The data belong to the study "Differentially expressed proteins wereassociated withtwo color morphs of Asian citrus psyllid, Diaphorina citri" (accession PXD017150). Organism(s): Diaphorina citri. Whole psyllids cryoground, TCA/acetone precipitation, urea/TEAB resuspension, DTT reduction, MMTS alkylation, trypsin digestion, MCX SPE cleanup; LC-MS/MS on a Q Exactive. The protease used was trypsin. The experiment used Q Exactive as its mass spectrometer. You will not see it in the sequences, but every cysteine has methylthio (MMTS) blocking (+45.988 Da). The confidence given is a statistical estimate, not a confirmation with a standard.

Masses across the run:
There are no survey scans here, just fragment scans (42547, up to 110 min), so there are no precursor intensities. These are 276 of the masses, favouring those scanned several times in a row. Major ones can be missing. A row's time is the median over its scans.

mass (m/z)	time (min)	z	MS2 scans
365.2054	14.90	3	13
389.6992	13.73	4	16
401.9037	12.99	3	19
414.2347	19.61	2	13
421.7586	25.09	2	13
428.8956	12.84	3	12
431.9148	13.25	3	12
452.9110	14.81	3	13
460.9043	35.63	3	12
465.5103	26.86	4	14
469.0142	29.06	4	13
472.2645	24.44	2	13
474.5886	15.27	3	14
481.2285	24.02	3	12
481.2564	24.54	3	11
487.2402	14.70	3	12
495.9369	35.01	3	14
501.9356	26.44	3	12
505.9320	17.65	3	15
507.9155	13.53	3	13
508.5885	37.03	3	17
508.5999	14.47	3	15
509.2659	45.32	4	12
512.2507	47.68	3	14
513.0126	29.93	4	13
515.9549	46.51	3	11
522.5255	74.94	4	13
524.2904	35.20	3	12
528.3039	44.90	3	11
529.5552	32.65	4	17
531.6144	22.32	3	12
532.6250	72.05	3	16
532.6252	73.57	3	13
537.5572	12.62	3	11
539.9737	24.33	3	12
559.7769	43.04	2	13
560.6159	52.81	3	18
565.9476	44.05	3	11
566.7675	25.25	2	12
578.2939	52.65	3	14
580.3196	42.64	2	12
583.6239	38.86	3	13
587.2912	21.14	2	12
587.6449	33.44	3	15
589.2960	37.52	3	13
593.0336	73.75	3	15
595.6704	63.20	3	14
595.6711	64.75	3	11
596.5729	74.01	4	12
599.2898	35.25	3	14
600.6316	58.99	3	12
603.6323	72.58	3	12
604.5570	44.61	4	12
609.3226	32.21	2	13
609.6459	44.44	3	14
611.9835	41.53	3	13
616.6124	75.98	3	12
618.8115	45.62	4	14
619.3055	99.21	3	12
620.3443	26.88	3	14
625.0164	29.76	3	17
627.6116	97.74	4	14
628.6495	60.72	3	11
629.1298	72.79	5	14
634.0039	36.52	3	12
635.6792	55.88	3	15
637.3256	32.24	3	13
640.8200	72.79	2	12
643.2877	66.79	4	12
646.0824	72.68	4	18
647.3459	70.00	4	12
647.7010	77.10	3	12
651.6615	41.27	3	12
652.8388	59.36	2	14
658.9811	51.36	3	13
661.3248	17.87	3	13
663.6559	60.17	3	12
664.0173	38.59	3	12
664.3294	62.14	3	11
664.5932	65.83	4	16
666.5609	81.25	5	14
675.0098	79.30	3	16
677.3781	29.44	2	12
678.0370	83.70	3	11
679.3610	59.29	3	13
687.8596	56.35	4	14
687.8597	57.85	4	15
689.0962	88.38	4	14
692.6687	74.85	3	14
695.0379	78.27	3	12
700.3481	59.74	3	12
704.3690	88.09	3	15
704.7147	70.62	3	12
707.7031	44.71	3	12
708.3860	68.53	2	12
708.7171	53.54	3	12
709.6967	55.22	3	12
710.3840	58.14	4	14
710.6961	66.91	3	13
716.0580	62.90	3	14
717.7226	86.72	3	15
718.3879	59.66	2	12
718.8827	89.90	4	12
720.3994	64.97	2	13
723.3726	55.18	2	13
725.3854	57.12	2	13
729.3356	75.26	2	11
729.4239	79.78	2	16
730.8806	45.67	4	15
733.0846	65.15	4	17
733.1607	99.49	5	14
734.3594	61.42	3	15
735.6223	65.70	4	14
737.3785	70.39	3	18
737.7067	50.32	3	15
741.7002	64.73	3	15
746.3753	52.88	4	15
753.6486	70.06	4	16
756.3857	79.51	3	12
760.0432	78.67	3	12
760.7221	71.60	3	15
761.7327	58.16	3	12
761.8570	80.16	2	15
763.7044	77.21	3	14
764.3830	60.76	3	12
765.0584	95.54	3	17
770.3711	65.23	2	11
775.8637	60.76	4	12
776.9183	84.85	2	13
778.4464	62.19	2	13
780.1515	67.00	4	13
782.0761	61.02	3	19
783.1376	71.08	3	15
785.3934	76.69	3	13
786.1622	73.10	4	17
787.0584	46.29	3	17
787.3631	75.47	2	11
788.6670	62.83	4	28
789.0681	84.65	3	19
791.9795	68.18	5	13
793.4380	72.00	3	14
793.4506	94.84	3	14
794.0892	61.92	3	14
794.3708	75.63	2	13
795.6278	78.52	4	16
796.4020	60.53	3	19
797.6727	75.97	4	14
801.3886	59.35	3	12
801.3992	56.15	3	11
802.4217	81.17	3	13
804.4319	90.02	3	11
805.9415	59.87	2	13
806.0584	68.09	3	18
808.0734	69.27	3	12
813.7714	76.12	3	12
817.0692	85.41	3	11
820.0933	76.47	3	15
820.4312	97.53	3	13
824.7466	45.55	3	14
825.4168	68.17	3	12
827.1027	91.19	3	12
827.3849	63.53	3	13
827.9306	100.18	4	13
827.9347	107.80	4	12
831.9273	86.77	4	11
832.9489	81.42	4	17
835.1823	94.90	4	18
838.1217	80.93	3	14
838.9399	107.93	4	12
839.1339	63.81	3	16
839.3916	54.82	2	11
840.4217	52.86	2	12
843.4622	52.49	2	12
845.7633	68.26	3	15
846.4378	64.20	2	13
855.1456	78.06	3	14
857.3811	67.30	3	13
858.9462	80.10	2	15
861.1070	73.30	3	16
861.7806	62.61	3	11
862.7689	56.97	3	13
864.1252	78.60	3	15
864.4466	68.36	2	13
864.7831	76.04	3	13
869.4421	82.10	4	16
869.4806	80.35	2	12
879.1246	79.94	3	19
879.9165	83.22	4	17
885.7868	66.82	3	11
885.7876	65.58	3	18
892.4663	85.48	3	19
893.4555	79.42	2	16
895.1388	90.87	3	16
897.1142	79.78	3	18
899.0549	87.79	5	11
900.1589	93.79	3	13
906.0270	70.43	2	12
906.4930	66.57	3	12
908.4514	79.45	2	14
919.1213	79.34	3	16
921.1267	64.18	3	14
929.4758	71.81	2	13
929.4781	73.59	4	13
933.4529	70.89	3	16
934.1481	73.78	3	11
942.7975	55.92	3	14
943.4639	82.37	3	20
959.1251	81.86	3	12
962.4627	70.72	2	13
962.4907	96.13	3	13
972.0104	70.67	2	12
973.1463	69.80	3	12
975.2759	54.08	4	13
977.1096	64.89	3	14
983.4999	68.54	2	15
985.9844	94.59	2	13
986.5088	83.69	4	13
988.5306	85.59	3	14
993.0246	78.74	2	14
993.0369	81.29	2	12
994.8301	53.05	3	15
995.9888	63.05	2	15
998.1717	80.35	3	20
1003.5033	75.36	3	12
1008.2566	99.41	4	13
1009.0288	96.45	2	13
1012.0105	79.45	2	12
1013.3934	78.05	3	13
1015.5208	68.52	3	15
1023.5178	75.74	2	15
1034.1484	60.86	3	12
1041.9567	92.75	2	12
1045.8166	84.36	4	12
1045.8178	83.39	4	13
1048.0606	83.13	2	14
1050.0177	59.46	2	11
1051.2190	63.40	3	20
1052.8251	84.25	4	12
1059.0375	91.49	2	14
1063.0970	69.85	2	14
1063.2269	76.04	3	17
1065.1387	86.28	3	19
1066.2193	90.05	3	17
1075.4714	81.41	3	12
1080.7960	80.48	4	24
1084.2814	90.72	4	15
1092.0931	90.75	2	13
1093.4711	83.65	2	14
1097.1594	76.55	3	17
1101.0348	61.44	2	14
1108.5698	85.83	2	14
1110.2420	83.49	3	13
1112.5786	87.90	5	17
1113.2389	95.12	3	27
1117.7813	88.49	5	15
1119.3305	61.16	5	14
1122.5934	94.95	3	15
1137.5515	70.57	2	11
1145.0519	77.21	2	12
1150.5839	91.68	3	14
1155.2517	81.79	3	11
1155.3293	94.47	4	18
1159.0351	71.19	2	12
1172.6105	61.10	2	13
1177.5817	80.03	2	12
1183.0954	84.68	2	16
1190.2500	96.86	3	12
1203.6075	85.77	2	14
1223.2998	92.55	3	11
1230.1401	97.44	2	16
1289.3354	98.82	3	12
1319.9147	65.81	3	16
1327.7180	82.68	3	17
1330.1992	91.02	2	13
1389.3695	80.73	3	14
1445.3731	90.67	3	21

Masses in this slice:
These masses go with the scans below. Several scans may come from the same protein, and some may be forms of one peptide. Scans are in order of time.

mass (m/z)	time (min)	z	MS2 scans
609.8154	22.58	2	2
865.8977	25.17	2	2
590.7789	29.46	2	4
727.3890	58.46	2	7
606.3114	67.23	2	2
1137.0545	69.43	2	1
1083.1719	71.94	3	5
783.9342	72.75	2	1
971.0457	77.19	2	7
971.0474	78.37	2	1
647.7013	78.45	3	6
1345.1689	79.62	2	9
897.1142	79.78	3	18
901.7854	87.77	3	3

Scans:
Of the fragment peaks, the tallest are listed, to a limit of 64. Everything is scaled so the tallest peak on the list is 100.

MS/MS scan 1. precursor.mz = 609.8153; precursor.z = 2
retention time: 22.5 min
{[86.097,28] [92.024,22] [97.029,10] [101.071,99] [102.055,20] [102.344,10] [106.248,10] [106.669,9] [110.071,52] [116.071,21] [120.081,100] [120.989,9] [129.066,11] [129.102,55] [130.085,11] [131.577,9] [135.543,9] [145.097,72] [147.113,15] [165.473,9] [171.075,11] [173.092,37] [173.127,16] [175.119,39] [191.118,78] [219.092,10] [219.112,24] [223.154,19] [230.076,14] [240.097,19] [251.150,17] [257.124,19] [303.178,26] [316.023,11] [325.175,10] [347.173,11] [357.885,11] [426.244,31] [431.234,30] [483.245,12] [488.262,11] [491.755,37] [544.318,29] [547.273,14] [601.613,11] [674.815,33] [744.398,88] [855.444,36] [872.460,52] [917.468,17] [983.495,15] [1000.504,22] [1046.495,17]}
Fragment assignments: {"175.119": "y1", "303.178": "y2", "431.234": "y3", "544.318": "y4", "744.398": "y6", "872.460": "y7", "1000.504": "y8", "219.112": "b2", "347.173": "b3", "983.495": "y8-17", "491.755": "y8-18^2", "191.118": "a2", "257.124": "internal QQ", "86.097": "imm. L/I", "101.071": "imm. Q", "120.081": "imm. F"}
Sequence: AFQQGE(me)LQQR, probability 90%

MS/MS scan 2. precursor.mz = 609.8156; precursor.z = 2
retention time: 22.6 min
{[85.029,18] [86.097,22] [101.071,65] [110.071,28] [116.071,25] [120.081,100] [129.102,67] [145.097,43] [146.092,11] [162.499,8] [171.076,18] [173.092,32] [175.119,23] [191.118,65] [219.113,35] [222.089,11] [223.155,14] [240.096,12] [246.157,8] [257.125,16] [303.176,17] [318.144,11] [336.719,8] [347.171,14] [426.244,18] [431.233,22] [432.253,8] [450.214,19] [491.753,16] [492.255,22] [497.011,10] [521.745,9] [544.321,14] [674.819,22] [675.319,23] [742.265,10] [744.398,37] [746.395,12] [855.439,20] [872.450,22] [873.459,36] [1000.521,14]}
Same precursor as scan 1 and at about the same time. Shared peaks include scan 1's b3, y1, y2, y3, y4, y6, y7 and y8.
Fragment assignments: {"175.119": "y1", "303.176": "y2", "431.233": "y3", "544.321": "y4", "744.398": "y6", "872.450": "y7", "1000.521": "y8", "219.113": "b2", "347.171": "b3", "675.319": "b6", "855.439": "y7-17", "491.753": "y8-18^2", "492.255": "y8-17^2", "191.118": "a2", "257.125": "internal QQ", "86.097": "imm. L/I", "101.071": "imm. Q", "120.081": "imm. F"}
Sequence: AFQQGE(me)LQQR, probability 90%

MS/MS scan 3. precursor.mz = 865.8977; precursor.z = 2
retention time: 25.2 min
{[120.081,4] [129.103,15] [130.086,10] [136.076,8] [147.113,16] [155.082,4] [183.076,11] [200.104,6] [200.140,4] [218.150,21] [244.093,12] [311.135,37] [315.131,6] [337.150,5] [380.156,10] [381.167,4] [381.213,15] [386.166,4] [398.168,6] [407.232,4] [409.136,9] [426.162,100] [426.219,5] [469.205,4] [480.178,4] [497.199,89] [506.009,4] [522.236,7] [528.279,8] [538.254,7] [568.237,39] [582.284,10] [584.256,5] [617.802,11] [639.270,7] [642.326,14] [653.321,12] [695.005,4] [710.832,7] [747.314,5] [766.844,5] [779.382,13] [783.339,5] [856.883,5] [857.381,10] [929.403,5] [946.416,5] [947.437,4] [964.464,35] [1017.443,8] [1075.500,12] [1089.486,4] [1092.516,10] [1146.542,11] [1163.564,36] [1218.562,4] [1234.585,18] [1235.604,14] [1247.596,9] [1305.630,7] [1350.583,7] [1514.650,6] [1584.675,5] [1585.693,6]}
Fragment assignments: {"147.113": "y1", "218.150": "y2", "381.213": "y3", "528.279": "y4", "642.326": "y5", "779.382": "y6", "964.464": "y8", "1092.516": "y9", "1163.564": "y10", "582.284": "y10^2", "1234.585": "y11", "617.802": "y11^2", "1305.630": "y12", "653.321": "y12^2", "710.832": "y13^2", "183.076": "b2", "311.135": "b3", "426.162": "b4", "497.199": "b5", "568.237": "b6", "639.270": "b7", "1350.583": "b13", "1584.675": "b15", "129.103": "y1-18", "130.086": "y1-17", "200.140": "y2-18", "947.437": "y8-17", "1075.500": "y9-17", "538.254": "y9-17^2", "1146.542": "y10-17", "409.136": "b4-17", "155.082": "a2", "398.168": "a4", "469.205": "a5", "857.381": "precursor-17^2", "200.104": "internal AQ", "244.093": "internal QD", "315.131": "internal AQD", "386.166": "internal AQDA", "120.081": "imm. F", "136.076": "imm. Y"}
Sequence: (pyro)-QAQDAAAQGQHNFYAK, probability 99%

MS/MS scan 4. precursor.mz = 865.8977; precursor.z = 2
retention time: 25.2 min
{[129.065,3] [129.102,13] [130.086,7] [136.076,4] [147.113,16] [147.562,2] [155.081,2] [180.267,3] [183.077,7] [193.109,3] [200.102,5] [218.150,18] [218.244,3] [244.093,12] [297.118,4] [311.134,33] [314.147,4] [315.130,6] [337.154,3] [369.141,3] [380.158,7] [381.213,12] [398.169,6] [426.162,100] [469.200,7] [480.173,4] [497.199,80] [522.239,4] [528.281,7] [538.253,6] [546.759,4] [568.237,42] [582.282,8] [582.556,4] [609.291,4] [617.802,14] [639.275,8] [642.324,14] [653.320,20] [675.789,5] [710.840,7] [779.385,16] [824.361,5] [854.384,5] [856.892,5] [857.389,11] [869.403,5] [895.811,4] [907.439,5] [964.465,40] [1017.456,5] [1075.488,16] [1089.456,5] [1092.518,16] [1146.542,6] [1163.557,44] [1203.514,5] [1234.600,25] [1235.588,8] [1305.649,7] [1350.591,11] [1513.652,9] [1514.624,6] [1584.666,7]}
Same precursor as scan 3 and at about the same time. The peaks in common include that scan's y9, y10, y10^2, y11, y11^2, y12, y12^2 and y13^2.
Fragment assignments: {"147.113": "y1", "218.150": "y2", "381.213": "y3", "528.281": "y4", "642.324": "y5", "779.385": "y6", "907.439": "y7", "964.465": "y8", "1092.518": "y9", "546.759": "y9^2", "1163.557": "y10", "582.282": "y10^2", "1234.600": "y11", "617.802": "y11^2", "1305.649": "y12", "653.320": "y12^2", "710.840": "y13^2", "183.077": "b2", "311.134": "b3", "426.162": "b4", "497.199": "b5", "568.237": "b6", "639.275": "b7", "824.361": "b9", "1089.456": "b11", "1203.514": "b12", "1350.591": "b13", "675.789": "b13^2", "1513.652": "b14", "1584.666": "b15", "129.102": "y1-18", "130.086": "y1-17", "1075.488": "y9-17", "538.253": "y9-17^2", "1146.542": "y10-17", "609.291": "y11-17^2", "480.173": "b5-17", "155.081": "a2", "398.169": "a4", "856.892": "precursor-18^2", "857.389": "precursor-17^2", "200.102": "internal AQ", "244.093": "internal QD", "314.147": "internal QGQ", "315.130": "internal AQD", "136.076": "imm. Y"}
Sequence: (pyro)-QAQDAAAQGQHNFYAK, probability 99%

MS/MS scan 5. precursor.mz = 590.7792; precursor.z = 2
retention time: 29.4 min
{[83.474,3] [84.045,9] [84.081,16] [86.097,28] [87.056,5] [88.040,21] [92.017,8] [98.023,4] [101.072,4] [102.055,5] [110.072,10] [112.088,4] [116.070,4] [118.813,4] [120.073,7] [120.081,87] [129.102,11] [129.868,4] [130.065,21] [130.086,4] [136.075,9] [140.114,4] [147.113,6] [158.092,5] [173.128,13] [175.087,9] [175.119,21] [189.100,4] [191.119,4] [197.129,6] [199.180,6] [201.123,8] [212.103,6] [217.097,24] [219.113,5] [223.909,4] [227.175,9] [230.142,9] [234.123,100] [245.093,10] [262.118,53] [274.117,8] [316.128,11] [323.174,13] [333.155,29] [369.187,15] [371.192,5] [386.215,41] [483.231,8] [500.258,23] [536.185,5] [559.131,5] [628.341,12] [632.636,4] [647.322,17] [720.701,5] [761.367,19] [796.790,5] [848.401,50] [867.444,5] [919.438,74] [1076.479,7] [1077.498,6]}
Fragment assignments: {"175.119": "y1", "386.215": "y3", "500.258": "y4", "647.322": "y5", "761.367": "y6", "848.401": "y7", "919.438": "y8", "262.118": "b2", "333.155": "b3", "158.092": "y1-17", "369.187": "y3-17", "483.231": "y4-17", "245.093": "b2-17", "316.128": "b3-17", "87.056": "a1", "234.123": "a2", "191.119": "internal FA-28", "212.103": "internal NP", "219.113": "internal FA", "112.088": "imm. R-17", "120.081": "imm. F"}
Sequence: NFASNFNPNR, probability 99%

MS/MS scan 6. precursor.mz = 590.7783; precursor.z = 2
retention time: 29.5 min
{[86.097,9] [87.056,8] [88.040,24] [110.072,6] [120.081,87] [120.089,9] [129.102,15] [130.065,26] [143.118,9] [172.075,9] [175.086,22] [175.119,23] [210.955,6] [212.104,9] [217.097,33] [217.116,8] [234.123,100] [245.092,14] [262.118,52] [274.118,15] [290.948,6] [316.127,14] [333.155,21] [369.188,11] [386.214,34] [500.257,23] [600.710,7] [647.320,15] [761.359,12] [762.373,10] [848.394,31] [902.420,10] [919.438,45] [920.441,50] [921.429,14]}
Same precursor as scan 5 and at about the same time. Shared peaks include that scan's b3, y1, y3, y4, y5, y6, y7 and y8.
Fragment assignments: {"175.119": "y1", "386.214": "y3", "500.257": "y4", "647.320": "y5", "761.359": "y6", "848.394": "y7", "919.438": "y8", "262.118": "b2", "333.155": "b3", "369.188": "y3-17", "902.420": "y8-17", "245.092": "b2-17", "316.127": "b3-17", "87.056": "a1", "234.123": "a2", "212.104": "internal NP", "120.081": "imm. F", "920.441": "y8+i"}
Sequence: NFASNFNPNR, probability 99%

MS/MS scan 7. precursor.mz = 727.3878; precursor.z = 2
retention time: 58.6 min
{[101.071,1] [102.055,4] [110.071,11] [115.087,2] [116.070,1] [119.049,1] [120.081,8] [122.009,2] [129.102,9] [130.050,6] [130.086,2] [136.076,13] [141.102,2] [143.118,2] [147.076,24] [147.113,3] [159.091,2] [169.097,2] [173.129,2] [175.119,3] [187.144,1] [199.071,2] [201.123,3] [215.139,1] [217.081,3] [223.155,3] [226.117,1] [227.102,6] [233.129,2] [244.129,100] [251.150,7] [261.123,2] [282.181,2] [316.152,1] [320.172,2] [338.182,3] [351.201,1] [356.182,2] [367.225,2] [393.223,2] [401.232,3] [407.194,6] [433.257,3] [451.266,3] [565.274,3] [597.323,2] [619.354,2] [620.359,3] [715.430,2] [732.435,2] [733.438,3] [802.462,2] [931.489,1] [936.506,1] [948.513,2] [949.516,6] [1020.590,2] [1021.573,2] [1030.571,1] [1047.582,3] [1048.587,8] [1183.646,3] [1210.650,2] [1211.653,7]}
Fragment assignments: {"147.076": "y1", "244.129": "y2", "407.194": "y3", "251.150": "b2", "338.182": "b3", "451.266": "b4", "619.354": "b6", "732.435": "b7", "948.513": "b9", "1047.582": "b10", "1210.650": "b11", "130.050": "y1-17", "226.117": "y2-18", "227.102": "y2-17", "320.172": "b3-18", "433.257": "b4-18", "401.232": "b8-18^2", "223.155": "a2", "141.102": "internal PA-28", "169.097": "internal PA", "173.129": "internal LS-28", "199.071": "internal SE-18", "201.123": "internal LS", "217.081": "internal SE", "233.129": "internal YP-28", "261.123": "internal YP", "282.181": "internal LPA", "316.152": "internal SEV", "597.323": "internal PAISEV", "101.071": "imm. Q", "102.055": "imm. E", "110.071": "imm. H", "136.076": "imm. Y"}
Sequence: HLSLPAISEVYPQ, probability 99%

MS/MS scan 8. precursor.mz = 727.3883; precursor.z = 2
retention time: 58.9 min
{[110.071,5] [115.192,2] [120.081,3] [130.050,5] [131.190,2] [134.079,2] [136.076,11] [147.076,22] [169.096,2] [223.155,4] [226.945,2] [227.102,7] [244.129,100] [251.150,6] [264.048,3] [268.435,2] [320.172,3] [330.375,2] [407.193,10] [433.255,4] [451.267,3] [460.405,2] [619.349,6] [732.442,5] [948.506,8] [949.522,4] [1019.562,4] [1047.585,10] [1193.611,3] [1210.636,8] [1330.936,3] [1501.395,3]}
The same precursor as scan 7 and at about the same time. Shared peaks include scan 7's b6, b7, b9, b10, b11, y1, y2 and y3.
Fragment assignments: {"147.076": "y1", "244.129": "y2", "407.193": "y3", "251.150": "b2", "451.267": "b4", "619.349": "b6", "732.442": "b7", "948.506": "b9", "1047.585": "b10", "1210.636": "b11", "130.050": "y1-17", "227.102": "y2-17", "320.172": "b3-18", "433.255": "b4-18", "223.155": "a2", "169.096": "internal PA", "110.071": "imm. H", "136.076": "imm. Y"}
Sequence: HLSLPAISEVYPQ, probability 99%

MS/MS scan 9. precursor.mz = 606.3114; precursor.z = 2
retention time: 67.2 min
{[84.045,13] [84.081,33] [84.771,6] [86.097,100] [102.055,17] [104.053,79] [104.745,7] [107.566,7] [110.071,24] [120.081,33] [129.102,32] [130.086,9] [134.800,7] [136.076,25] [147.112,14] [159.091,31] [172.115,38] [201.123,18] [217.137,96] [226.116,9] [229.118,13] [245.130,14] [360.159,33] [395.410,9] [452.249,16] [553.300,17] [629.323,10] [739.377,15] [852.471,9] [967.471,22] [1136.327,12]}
Fragment assignments: {"147.112": "y1", "452.249": "y4", "553.300": "y5", "739.377": "y6", "852.471": "y7", "967.471": "y8", "245.130": "b2", "360.159": "b3", "129.102": "y1-18", "130.086": "y1-17", "201.123": "y2-17", "217.137": "a2", "229.118": "internal LD", "84.081": "imm. K-17", "86.097": "imm. L/I", "104.053": "imm. M", "120.081": "imm. F", "159.091": "imm. W"}
Sequence: MLDLWTSFAK, probability 99%

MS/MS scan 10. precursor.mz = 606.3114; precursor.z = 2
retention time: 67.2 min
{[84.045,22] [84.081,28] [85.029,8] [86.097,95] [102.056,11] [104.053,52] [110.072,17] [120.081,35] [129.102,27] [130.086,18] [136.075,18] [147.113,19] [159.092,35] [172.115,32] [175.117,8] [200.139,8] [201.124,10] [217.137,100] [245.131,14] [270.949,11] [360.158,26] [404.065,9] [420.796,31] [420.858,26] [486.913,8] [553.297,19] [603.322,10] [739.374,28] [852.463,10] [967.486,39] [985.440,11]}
The same precursor as scan 9 and at about the same time. Recurring here: that scan's b2, b3, y1, y5, y6, y7 and y8.
Fragment assignments: {"147.113": "y1", "553.297": "y5", "739.374": "y6", "852.463": "y7", "967.486": "y8", "245.131": "b2", "360.158": "b3", "129.102": "y1-18", "130.086": "y1-17", "200.139": "y2-18", "201.124": "y2-17", "217.137": "a2", "84.081": "imm. K-17", "86.097": "imm. L/I", "104.053": "imm. M", "120.081": "imm. F", "159.092": "imm. W"}
Sequence: MLDLWTSFAK, probability 99%

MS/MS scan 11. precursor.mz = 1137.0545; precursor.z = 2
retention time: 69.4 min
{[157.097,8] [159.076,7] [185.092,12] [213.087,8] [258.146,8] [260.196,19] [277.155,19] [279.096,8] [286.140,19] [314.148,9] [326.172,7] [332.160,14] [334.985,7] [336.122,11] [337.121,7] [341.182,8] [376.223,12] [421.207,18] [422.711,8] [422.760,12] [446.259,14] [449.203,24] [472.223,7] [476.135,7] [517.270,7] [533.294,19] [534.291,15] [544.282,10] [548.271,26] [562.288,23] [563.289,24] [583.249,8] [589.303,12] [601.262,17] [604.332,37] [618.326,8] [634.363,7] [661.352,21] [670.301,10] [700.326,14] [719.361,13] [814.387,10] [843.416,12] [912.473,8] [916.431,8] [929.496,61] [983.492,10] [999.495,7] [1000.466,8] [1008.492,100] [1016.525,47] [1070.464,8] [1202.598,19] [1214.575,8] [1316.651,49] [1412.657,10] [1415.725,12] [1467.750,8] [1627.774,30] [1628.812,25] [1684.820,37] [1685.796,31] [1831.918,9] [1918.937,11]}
Fragment assignments: {"260.196": "y2", "446.259": "y4", "533.294": "y5", "604.332": "y6", "719.361": "y7", "929.496": "y9", "1016.525": "y10", "1202.598": "y11", "1316.651": "y12", "1415.725": "y13", "1627.774": "y15", "814.387": "y15^2", "1684.820": "y16", "1831.918": "y17", "916.431": "y17^2", "1918.937": "y18", "1008.492": "y19^2", "159.076": "b2", "258.146": "b3", "589.303": "b6", "912.473": "y9-17", "999.495": "y10-17", "157.097": "internal GV", "185.092": "internal PS", "213.087": "internal PD", "314.148": "internal PSF-18", "326.172": "internal PLD", "332.160": "internal PSF", "341.182": "internal GVPS", "601.262": "internal PSFGPD"}
Sequence: TGVPSFGPDVNWSPLDASGELK, probability 99%

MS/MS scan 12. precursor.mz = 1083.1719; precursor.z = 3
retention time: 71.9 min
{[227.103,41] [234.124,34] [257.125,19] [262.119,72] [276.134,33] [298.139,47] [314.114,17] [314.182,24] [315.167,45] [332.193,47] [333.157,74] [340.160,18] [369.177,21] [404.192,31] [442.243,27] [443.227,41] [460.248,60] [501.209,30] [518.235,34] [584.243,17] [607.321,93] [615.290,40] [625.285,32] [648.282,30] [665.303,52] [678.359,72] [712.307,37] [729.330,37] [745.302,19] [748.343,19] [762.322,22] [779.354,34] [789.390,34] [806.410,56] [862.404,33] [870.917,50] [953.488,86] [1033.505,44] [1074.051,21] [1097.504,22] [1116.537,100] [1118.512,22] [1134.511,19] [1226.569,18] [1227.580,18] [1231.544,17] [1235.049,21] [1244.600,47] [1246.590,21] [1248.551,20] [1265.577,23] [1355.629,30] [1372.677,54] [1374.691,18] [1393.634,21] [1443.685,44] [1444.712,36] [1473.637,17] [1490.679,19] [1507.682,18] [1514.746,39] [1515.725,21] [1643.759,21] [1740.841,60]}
Fragment assignments: {"332.193": "y3", "460.248": "y4", "607.321": "y5", "678.359": "y6", "806.410": "y7", "953.488": "y8", "1116.537": "y9", "1244.600": "y10", "1372.677": "y11", "1443.685": "y12", "1514.746": "y13", "1643.759": "y14", "1740.841": "y15", "870.917": "y15^2", "262.119": "b2", "333.157": "b3", "404.192": "b4", "518.235": "b5", "665.303": "b6", "779.354": "b7", "1118.512": "b10", "1265.577": "b11", "1393.634": "b12", "1507.682": "b13", "314.182": "y3-18", "315.167": "y3-17", "442.243": "y4-18", "443.227": "y4-17", "789.390": "y7-17", "1227.580": "y10-17", "1355.629": "y11-17", "862.404": "y15-17^2", "1226.569": "y21-17^2", "501.209": "b5-17", "648.282": "b6-17", "762.322": "b7-17", "1248.551": "b11-17", "234.124": "a2", "227.103": "internal PE", "257.125": "internal QQ", "276.134": "internal QF", "298.139": "internal PEA", "340.160": "internal PNQ", "369.177": "internal PEAA", "615.290": "internal PNQFQ", "729.330": "internal PNQFQN"}
Sequence: NFAANFNPNQFQNPEAAQQYFQAFQQGK, probability 99%

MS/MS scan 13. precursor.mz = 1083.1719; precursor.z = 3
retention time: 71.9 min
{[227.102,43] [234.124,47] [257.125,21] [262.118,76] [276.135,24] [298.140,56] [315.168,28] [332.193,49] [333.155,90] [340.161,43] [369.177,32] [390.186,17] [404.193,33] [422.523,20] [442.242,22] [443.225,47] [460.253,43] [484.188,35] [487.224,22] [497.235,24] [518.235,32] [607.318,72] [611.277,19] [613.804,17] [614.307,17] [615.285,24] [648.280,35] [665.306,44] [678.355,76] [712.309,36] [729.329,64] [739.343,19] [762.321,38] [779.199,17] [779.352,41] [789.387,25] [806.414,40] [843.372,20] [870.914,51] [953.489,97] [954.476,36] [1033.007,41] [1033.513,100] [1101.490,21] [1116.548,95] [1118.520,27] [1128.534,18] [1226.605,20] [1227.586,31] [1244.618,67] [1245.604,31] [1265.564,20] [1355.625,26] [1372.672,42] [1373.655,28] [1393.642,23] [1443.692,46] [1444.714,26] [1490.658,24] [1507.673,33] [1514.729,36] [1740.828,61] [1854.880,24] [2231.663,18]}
The same precursor as scan 12 and at about the same time. Shared peaks include that scan's y8, y9, y10, y11, y12, y13, y15 and y15^2.
Fragment assignments: {"332.193": "y3", "460.253": "y4", "607.318": "y5", "678.355": "y6", "806.414": "y7", "953.489": "y8", "1116.548": "y9", "1244.618": "y10", "1372.672": "y11", "1443.692": "y12", "1514.729": "y13", "1740.828": "y15", "870.914": "y15^2", "1854.880": "y16", "262.118": "b2", "333.155": "b3", "404.193": "b4", "518.235": "b5", "665.306": "b6", "779.352": "b7", "1118.520": "b10", "1265.564": "b11", "1393.642": "b12", "1507.673": "b13", "315.168": "y3-17", "442.242": "y4-18", "443.225": "y4-17", "789.387": "y7-17", "1227.586": "y10-17", "1355.625": "y11-17", "648.280": "b6-17", "762.321": "b7-17", "1101.490": "b10-17", "1490.658": "b13-17", "234.124": "a2", "227.102": "internal PE", "257.125": "internal QQ", "276.135": "internal QF", "298.140": "internal PEA", "340.161": "internal PNQ", "369.177": "internal PEAA", "497.235": "internal PEAAQ", "615.285": "internal PNQFQ", "729.329": "internal PNQFQN"}
Sequence: NFAANFNPNQFQNPEAAQQYFQAFQQGK, probability 99%

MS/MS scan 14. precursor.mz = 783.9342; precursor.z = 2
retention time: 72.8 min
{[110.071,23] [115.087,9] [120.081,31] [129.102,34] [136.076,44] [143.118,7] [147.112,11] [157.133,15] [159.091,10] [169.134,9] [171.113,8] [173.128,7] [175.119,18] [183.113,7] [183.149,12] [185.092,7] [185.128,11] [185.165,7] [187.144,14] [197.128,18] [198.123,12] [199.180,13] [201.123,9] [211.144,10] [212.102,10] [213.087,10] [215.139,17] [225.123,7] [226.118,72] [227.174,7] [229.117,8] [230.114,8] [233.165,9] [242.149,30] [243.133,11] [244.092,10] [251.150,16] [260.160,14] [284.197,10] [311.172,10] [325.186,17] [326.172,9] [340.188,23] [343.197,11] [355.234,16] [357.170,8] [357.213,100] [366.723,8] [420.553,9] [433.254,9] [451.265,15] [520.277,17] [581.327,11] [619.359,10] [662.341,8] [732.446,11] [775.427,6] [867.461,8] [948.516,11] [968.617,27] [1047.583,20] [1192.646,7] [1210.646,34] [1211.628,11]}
Compared with scan 8, the neutral mass is about 113.09 Da heavier. Shared peaks include scan 8's b2, b4, b6, b7, b9, b10 and b11. Shifted by that mass: scan 8's y1 to 260.160 (y2 here), y2 to 357.213 (y3 here), y3 to 520.277 (y4 here).
Fragment assignments: {"260.160": "y2", "357.213": "y3", "520.277": "y4", "251.150": "b2", "451.265": "b4", "619.359": "b6", "732.446": "b7", "366.723": "b7^2", "948.516": "b9", "1047.583": "b10", "1210.646": "b11", "242.149": "y2-18", "243.133": "y2-17", "340.188": "y3-17", "433.254": "b4-18", "1192.646": "b11-18", "110.071": "imm. H", "136.076": "imm. Y"}
Sequence: HLSLPAISEVYPQL, probability 99%

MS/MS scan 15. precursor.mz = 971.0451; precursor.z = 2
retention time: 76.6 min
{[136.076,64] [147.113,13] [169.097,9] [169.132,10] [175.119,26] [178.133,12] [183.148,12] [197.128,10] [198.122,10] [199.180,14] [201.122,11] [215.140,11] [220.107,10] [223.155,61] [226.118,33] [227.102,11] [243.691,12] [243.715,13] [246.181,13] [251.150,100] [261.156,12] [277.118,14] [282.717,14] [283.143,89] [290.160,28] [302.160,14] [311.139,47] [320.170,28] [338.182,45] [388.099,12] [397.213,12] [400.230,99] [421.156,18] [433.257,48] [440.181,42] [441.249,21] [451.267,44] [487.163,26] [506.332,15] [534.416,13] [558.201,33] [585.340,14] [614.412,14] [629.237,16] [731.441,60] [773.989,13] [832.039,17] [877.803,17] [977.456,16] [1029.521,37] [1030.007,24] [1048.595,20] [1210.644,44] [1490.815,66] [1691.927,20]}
Compared with scan 14, this peptide measures about 374.22 Da heavier. Shared peaks include scan 14's b2, b4 and b11. Shifted by that mass: that scan's y3 to 731.441 (y6 here).
Fragment assignments: {"147.113": "y1", "246.181": "y2", "506.332": "y4", "731.441": "y6", "1490.815": "y13", "251.150": "b2", "338.182": "b3", "451.267": "b4", "1210.644": "b11", "320.170": "b3-18", "433.257": "b4-18", "223.155": "a2", "585.340": "internal PQLFV", "136.076": "imm. Y"}
Sequence: HLSLPAISEVYPQLFVK, probability 90%

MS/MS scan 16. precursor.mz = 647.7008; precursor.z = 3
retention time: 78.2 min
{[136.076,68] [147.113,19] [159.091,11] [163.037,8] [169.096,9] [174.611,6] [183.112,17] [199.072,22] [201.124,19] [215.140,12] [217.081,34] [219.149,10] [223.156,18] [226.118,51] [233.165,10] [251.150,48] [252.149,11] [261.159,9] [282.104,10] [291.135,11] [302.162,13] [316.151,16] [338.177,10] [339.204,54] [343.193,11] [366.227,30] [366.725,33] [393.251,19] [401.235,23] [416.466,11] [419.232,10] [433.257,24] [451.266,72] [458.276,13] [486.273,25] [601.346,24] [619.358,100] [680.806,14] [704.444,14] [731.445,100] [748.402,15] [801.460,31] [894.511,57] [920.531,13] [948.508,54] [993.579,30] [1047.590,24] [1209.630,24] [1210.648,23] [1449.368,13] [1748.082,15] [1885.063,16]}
Same neutral mass as scan 15, at another charge, but 2 min later. Shared peaks include scan 15's b2, b4, b11, y1 and y6.
Fragment assignments: {"147.113": "y1", "393.251": "y3", "731.445": "y6", "366.227": "y6^2", "894.511": "y7", "993.579": "y8", "251.150": "b2", "451.266": "b4", "619.358": "b6", "366.725": "b7^2", "948.508": "b9", "1047.590": "b10", "1210.648": "b11", "433.257": "b4-18", "601.346": "b6-18", "801.460": "b8-18", "401.235": "b8-18^2", "223.156": "a2", "169.096": "internal PA", "183.112": "internal LS-18", "199.072": "internal SE-18", "201.124": "internal LS", "217.081": "internal SE", "226.118": "internal PQ", "233.165": "internal LF-28", "261.159": "internal LF", "316.151": "internal SEV", "339.204": "internal PQL", "486.273": "internal PQLF", "136.076": "imm. Y"}
Sequence: HLSLPAISEVYPQLFVK, probability 99%

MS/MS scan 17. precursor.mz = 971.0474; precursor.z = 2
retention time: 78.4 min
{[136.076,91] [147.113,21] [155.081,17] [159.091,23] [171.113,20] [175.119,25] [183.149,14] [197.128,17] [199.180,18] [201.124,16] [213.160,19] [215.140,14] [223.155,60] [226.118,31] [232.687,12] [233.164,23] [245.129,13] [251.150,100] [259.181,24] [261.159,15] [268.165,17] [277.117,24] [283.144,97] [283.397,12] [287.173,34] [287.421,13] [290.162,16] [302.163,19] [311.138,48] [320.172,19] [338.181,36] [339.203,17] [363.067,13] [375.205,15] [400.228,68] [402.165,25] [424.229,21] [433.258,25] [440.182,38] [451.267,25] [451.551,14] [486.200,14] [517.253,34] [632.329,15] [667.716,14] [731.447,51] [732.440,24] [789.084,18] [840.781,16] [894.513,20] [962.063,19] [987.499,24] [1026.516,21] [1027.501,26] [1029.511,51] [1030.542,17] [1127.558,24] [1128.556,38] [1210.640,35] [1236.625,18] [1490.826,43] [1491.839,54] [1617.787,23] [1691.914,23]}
The same neutral mass as scan 16, in a different charge state and at about the same time. Shared peaks include scan 16's b2, b4, b11, y1, y6 and y7.
Fragment assignments: {"147.113": "y1", "731.447": "y6", "894.513": "y7", "1490.826": "y13", "251.150": "b2", "338.181": "b3", "451.267": "b4", "732.440": "b7", "1210.640": "b11", "320.172": "b3-18", "433.258": "b4-18", "223.155": "a2", "339.203": "internal PQL", "136.076": "imm. Y", "1491.839": "y13+i"}
Sequence: HLSLPAISEVYPQLFVK, probability 90%

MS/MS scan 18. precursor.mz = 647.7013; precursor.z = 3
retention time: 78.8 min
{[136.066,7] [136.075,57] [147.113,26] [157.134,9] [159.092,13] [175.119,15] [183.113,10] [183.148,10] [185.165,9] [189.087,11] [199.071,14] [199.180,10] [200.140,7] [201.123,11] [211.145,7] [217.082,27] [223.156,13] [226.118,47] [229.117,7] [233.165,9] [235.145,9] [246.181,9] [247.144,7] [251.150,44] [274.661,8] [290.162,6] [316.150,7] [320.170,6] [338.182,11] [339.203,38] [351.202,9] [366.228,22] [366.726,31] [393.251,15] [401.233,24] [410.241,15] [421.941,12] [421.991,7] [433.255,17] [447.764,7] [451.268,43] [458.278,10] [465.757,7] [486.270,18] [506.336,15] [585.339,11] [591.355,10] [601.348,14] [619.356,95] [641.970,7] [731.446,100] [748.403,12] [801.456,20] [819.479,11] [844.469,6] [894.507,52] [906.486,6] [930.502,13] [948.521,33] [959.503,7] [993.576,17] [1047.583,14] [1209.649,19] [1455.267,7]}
The same precursor as scan 16. Shared peaks include scan 16's b9, b10, y1, y3, y6, y6^2, y7 and y8.
Fragment assignments: {"147.113": "y1", "246.181": "y2", "393.251": "y3", "506.336": "y4", "731.446": "y6", "366.228": "y6^2", "894.507": "y7", "447.764": "y7^2", "993.576": "y8", "1209.649": "y10", "251.150": "b2", "338.182": "b3", "451.268": "b4", "274.661": "b5^2", "619.356": "b6", "366.726": "b7^2", "819.479": "b8", "410.241": "b8^2", "948.521": "b9", "1047.583": "b10", "320.170": "b3-18", "433.255": "b4-18", "601.348": "b6-18", "801.456": "b8-18", "401.233": "b8-18^2", "930.502": "b9-18", "465.757": "b9-18^2", "223.156": "a2", "183.113": "internal LS-18", "183.148": "internal LP-28", "189.087": "internal SE-28", "199.071": "internal SE-18", "201.123": "internal LS", "211.145": "internal LP", "217.082": "internal SE", "226.118": "internal PQ", "229.117": "internal EV", "247.144": "internal FV", "316.150": "internal SEV", "339.203": "internal PQL", "486.270": "internal PQLF", "585.339": "internal PQLFV", "136.075": "imm. Y"}
Sequence: HLSLPAISEVYPQLFVK, probability 99%

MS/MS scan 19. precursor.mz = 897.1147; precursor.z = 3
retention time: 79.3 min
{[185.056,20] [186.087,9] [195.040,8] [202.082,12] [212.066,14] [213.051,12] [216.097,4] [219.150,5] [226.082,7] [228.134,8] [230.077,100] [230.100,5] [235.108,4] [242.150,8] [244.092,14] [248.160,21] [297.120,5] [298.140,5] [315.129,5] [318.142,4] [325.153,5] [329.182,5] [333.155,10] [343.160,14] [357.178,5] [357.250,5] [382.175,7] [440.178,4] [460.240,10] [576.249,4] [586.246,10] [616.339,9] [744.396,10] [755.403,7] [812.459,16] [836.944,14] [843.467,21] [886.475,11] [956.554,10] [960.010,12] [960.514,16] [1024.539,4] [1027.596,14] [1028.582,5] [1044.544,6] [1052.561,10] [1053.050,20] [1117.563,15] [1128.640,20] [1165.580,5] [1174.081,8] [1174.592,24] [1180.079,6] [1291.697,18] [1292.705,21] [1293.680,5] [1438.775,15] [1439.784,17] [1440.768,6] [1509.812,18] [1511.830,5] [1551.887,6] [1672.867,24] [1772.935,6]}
Fragment assignments: {"248.160": "y2", "460.240": "y4", "616.339": "y5", "744.396": "y6", "843.467": "y7", "956.554": "y8", "1027.596": "y9", "1128.640": "y10", "1291.697": "y11", "1438.775": "y12", "1509.812": "y13", "755.403": "y13^2", "1672.867": "y14", "836.944": "y14^2", "886.475": "y15^2", "960.010": "y16^2", "1052.561": "y18^2", "1174.081": "y20^2", "230.077": "b2", "343.160": "b3", "586.246": "b5", "1165.580": "y20-17^2", "212.066": "b2-18", "213.051": "b2-17", "325.153": "b3-18", "440.178": "b4-17", "202.082": "a2", "186.087": "internal GQ", "216.097": "internal NE-28", "226.082": "internal NE-18", "228.134": "internal NI", "235.108": "internal YA", "244.092": "internal NE", "297.120": "internal EGQ-18", "315.129": "internal EGQ", "333.155": "internal GQF", "357.178": "internal INE", "382.175": "internal YAF", "960.514": "y16^2+i", "1292.705": "y11+i", "1439.784": "y12+i"}
Sequence: DNINEGQFVYAFYTAIVQRPDTK, probability 99%

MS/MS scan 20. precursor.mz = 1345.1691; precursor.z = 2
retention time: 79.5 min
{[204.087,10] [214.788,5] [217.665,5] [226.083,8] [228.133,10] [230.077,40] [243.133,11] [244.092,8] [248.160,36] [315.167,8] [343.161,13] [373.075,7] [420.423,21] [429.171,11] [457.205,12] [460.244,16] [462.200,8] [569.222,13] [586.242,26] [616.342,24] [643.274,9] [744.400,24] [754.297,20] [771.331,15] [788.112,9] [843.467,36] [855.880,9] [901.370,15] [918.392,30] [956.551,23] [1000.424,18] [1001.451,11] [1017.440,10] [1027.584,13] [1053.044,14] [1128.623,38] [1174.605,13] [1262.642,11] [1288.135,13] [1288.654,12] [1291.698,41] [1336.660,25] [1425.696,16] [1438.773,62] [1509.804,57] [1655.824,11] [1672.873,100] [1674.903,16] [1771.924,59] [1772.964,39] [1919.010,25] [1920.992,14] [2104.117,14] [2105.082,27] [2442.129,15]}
Same neutral mass as scan 19, in a different charge state and at about the same time. Recurring here: that scan's y7, y8, y9, y10, y11, y12, y13 and y14.
Fragment assignments: {"248.160": "y2", "460.244": "y4", "616.342": "y5", "744.400": "y6", "843.467": "y7", "956.551": "y8", "1027.584": "y9", "1128.623": "y10", "1291.698": "y11", "1438.773": "y12", "1509.804": "y13", "1672.873": "y14", "1771.924": "y15", "1919.010": "y16", "230.077": "b2", "343.161": "b3", "457.205": "b4", "586.242": "b5", "643.274": "b6", "771.331": "b7", "918.392": "b8", "1655.824": "y14-17", "569.222": "b5-17", "754.297": "b7-17", "901.370": "b8-17", "1000.424": "b9-17", "315.167": "a3", "1336.660": "precursor-17^2", "226.083": "internal NE-18", "228.133": "internal NI", "244.092": "internal NE", "429.171": "internal NEGQ", "462.200": "internal EGQF"}
Sequence: DNINEGQFVYAFYTAIVQRPDTK, probability 99%

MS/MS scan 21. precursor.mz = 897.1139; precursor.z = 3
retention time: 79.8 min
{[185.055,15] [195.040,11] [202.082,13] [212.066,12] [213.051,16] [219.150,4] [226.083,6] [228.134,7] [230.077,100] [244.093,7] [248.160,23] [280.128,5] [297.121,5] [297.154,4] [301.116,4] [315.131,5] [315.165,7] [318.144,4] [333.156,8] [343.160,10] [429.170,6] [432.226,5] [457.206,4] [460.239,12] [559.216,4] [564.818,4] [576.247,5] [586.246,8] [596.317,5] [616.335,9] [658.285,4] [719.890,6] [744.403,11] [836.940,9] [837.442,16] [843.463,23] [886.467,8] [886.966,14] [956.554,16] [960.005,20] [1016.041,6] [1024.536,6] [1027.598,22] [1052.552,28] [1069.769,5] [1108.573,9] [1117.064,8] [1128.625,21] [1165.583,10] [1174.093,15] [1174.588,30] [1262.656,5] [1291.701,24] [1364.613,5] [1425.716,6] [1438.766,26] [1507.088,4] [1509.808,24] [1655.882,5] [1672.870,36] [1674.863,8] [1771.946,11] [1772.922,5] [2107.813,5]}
Same precursor as scan 19. Shared peaks include scan 19's y12, y13, y14, y14^2, y15^2, y16^2, y18^2 and y20^2.
Fragment assignments: {"248.160": "y2", "460.239": "y4", "616.335": "y5", "744.403": "y6", "843.463": "y7", "956.554": "y8", "1027.598": "y9", "1128.625": "y10", "564.818": "y10^2", "1291.701": "y11", "1438.766": "y12", "719.890": "y12^2", "1509.808": "y13", "1672.870": "y14", "836.940": "y14^2", "1771.946": "y15", "886.467": "y15^2", "960.005": "y16^2", "1052.552": "y18^2", "1117.064": "y19^2", "1174.093": "y20^2", "230.077": "b2", "343.160": "b3", "457.206": "b4", "586.246": "b5", "1108.573": "y19-17^2", "1165.583": "y20-17^2", "212.066": "b2-18", "213.051": "b2-17", "202.082": "a2", "315.165": "a3", "226.083": "internal NE-18", "228.134": "internal NI", "244.093": "internal NE", "297.121": "internal EGQ-18", "301.116": "internal NEG", "315.131": "internal EGQ", "333.156": "internal GQF", "429.170": "internal NEGQ", "432.226": "internal GQFV", "837.442": "y14^2+i", "886.966": "y15^2+i", "1174.588": "y20^2+i"}
Sequence: DNINEGQFVYAFYTAIVQRPDTK, probability 99%

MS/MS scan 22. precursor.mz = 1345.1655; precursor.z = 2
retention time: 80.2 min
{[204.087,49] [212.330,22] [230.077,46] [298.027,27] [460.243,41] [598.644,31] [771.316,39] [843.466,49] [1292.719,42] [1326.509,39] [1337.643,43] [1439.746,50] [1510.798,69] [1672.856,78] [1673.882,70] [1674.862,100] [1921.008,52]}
Same neutral mass as scan 21, in a different charge state and at about the same time. Shared peaks include scan 21's b2, y4, y7 and y14.
Fragment assignments: {"460.243": "y4", "843.466": "y7", "1672.856": "y14", "230.077": "b2", "771.316": "b7"}
Sequence: DNINEGQFVYAFYTAIVQRPDTK, probability 60%; something else, probability 40%

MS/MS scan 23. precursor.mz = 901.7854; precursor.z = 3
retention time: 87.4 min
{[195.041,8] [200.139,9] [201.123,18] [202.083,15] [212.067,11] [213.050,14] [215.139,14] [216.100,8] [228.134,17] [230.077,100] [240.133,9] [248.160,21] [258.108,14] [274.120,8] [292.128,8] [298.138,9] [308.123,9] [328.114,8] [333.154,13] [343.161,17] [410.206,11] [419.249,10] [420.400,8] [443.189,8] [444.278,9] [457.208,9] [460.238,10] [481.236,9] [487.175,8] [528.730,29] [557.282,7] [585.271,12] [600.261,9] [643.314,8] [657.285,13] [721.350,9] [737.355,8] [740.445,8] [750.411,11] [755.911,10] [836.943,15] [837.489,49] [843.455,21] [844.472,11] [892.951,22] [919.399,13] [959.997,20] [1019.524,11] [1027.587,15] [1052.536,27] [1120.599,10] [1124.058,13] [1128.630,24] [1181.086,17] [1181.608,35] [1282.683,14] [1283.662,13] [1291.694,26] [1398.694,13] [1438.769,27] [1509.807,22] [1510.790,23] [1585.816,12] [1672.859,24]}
Against scan 20, this peptide measures about 14.01 Da heavier. The peaks in common include scan 20's y4, y7, y9, y10, y11, y12, y13 and y14. Moved by the same mass: that scan's b5 to 600.261, b6 to 657.285.
Fragment assignments: {"248.160": "y2", "460.238": "y4", "843.455": "y7", "1027.587": "y9", "1128.630": "y10", "1291.694": "y11", "1438.769": "y12", "1509.807": "y13", "1672.859": "y14", "836.943": "y14^2", "959.997": "y16^2", "1052.536": "y18^2", "1124.058": "y19^2", "1181.086": "y20^2", "230.077": "b2", "343.161": "b3", "457.208": "b4", "600.261": "b5", "657.285": "b6", "212.067": "b2-18", "213.050": "b2-17", "202.083": "a2", "200.139": "internal NI-28", "228.134": "internal NI", "258.108": "internal NE(me)", "333.154": "internal GQF", "410.206": "internal FVY", "443.189": "internal NE(me)GQ"}
Sequence: DNINE(me)GQFVYAFYTAIVQRPDTK, probability 90%

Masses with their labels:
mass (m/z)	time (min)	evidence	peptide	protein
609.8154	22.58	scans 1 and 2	AFQQGE(me)LQQR	Allergen Cr-PI (A0A1S4EI64)
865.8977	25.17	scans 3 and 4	(pyro)-QAQDAAAQGQHNFYAK	Allergen Cr-PI (A0A1S4EI64)
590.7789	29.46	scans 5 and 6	NFASNFNPNR	Allergen Cr-PI (A0A1S4EI64)
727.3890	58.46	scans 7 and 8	HLSLPAISEVYPQ	Allergen Cr-PI (A0A1S4EI64)
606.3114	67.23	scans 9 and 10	MLDLWTSFAK	EST-2
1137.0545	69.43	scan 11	TGVPSFGPDVNWSPLDASGELK	EST-2
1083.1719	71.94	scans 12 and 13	NFAANFNPNQFQNPEAAQQYFQAFQQGK	a variant or close relative of Allergen Cr-PI (A0A1S4EI64)
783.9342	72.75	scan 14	HLSLPAISEVYPQL	Allergen Cr-PI (A0A1S4EI64)
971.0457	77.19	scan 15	HLSLPAISEVYPQLFVK	Allergen Cr-PI (A0A1S4EI64)
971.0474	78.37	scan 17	HLSLPAISEVYPQLFVK	Allergen Cr-PI (A0A1S4EI64)
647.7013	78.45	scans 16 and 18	HLSLPAISEVYPQLFVK	Allergen Cr-PI (A0A1S4EI64)
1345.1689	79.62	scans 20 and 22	DNINEGQFVYAFYTAIVQRPDTK	Allergen Cr-PI (A0A1S4EI64)
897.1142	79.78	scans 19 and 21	DNINEGQFVYAFYTAIVQRPDTK	Allergen Cr-PI (A0A1S4EI64)
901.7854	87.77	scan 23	DNINE(me)GQFVYAFYTAIVQRPDTK	Allergen Cr-PI (A0A1S4EI64)

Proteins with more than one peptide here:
- Scans 1, 2, 3, 4, 5, 6, 7, 8, 12, 13, 14, 15, 16, 17, 18, 19, 20, 21 and 23: 8 peptides of Allergen Cr-PI (LOC103514781, A0A1S4EI64) or of its close relatives. Scan 22 may belong here too.
- Scans 9, 10 and 11: 2 peptides of Carboxylic ester hydrolase (EST-2, A0A482LR24). These scans cover residues 492-523 of its 567 residues.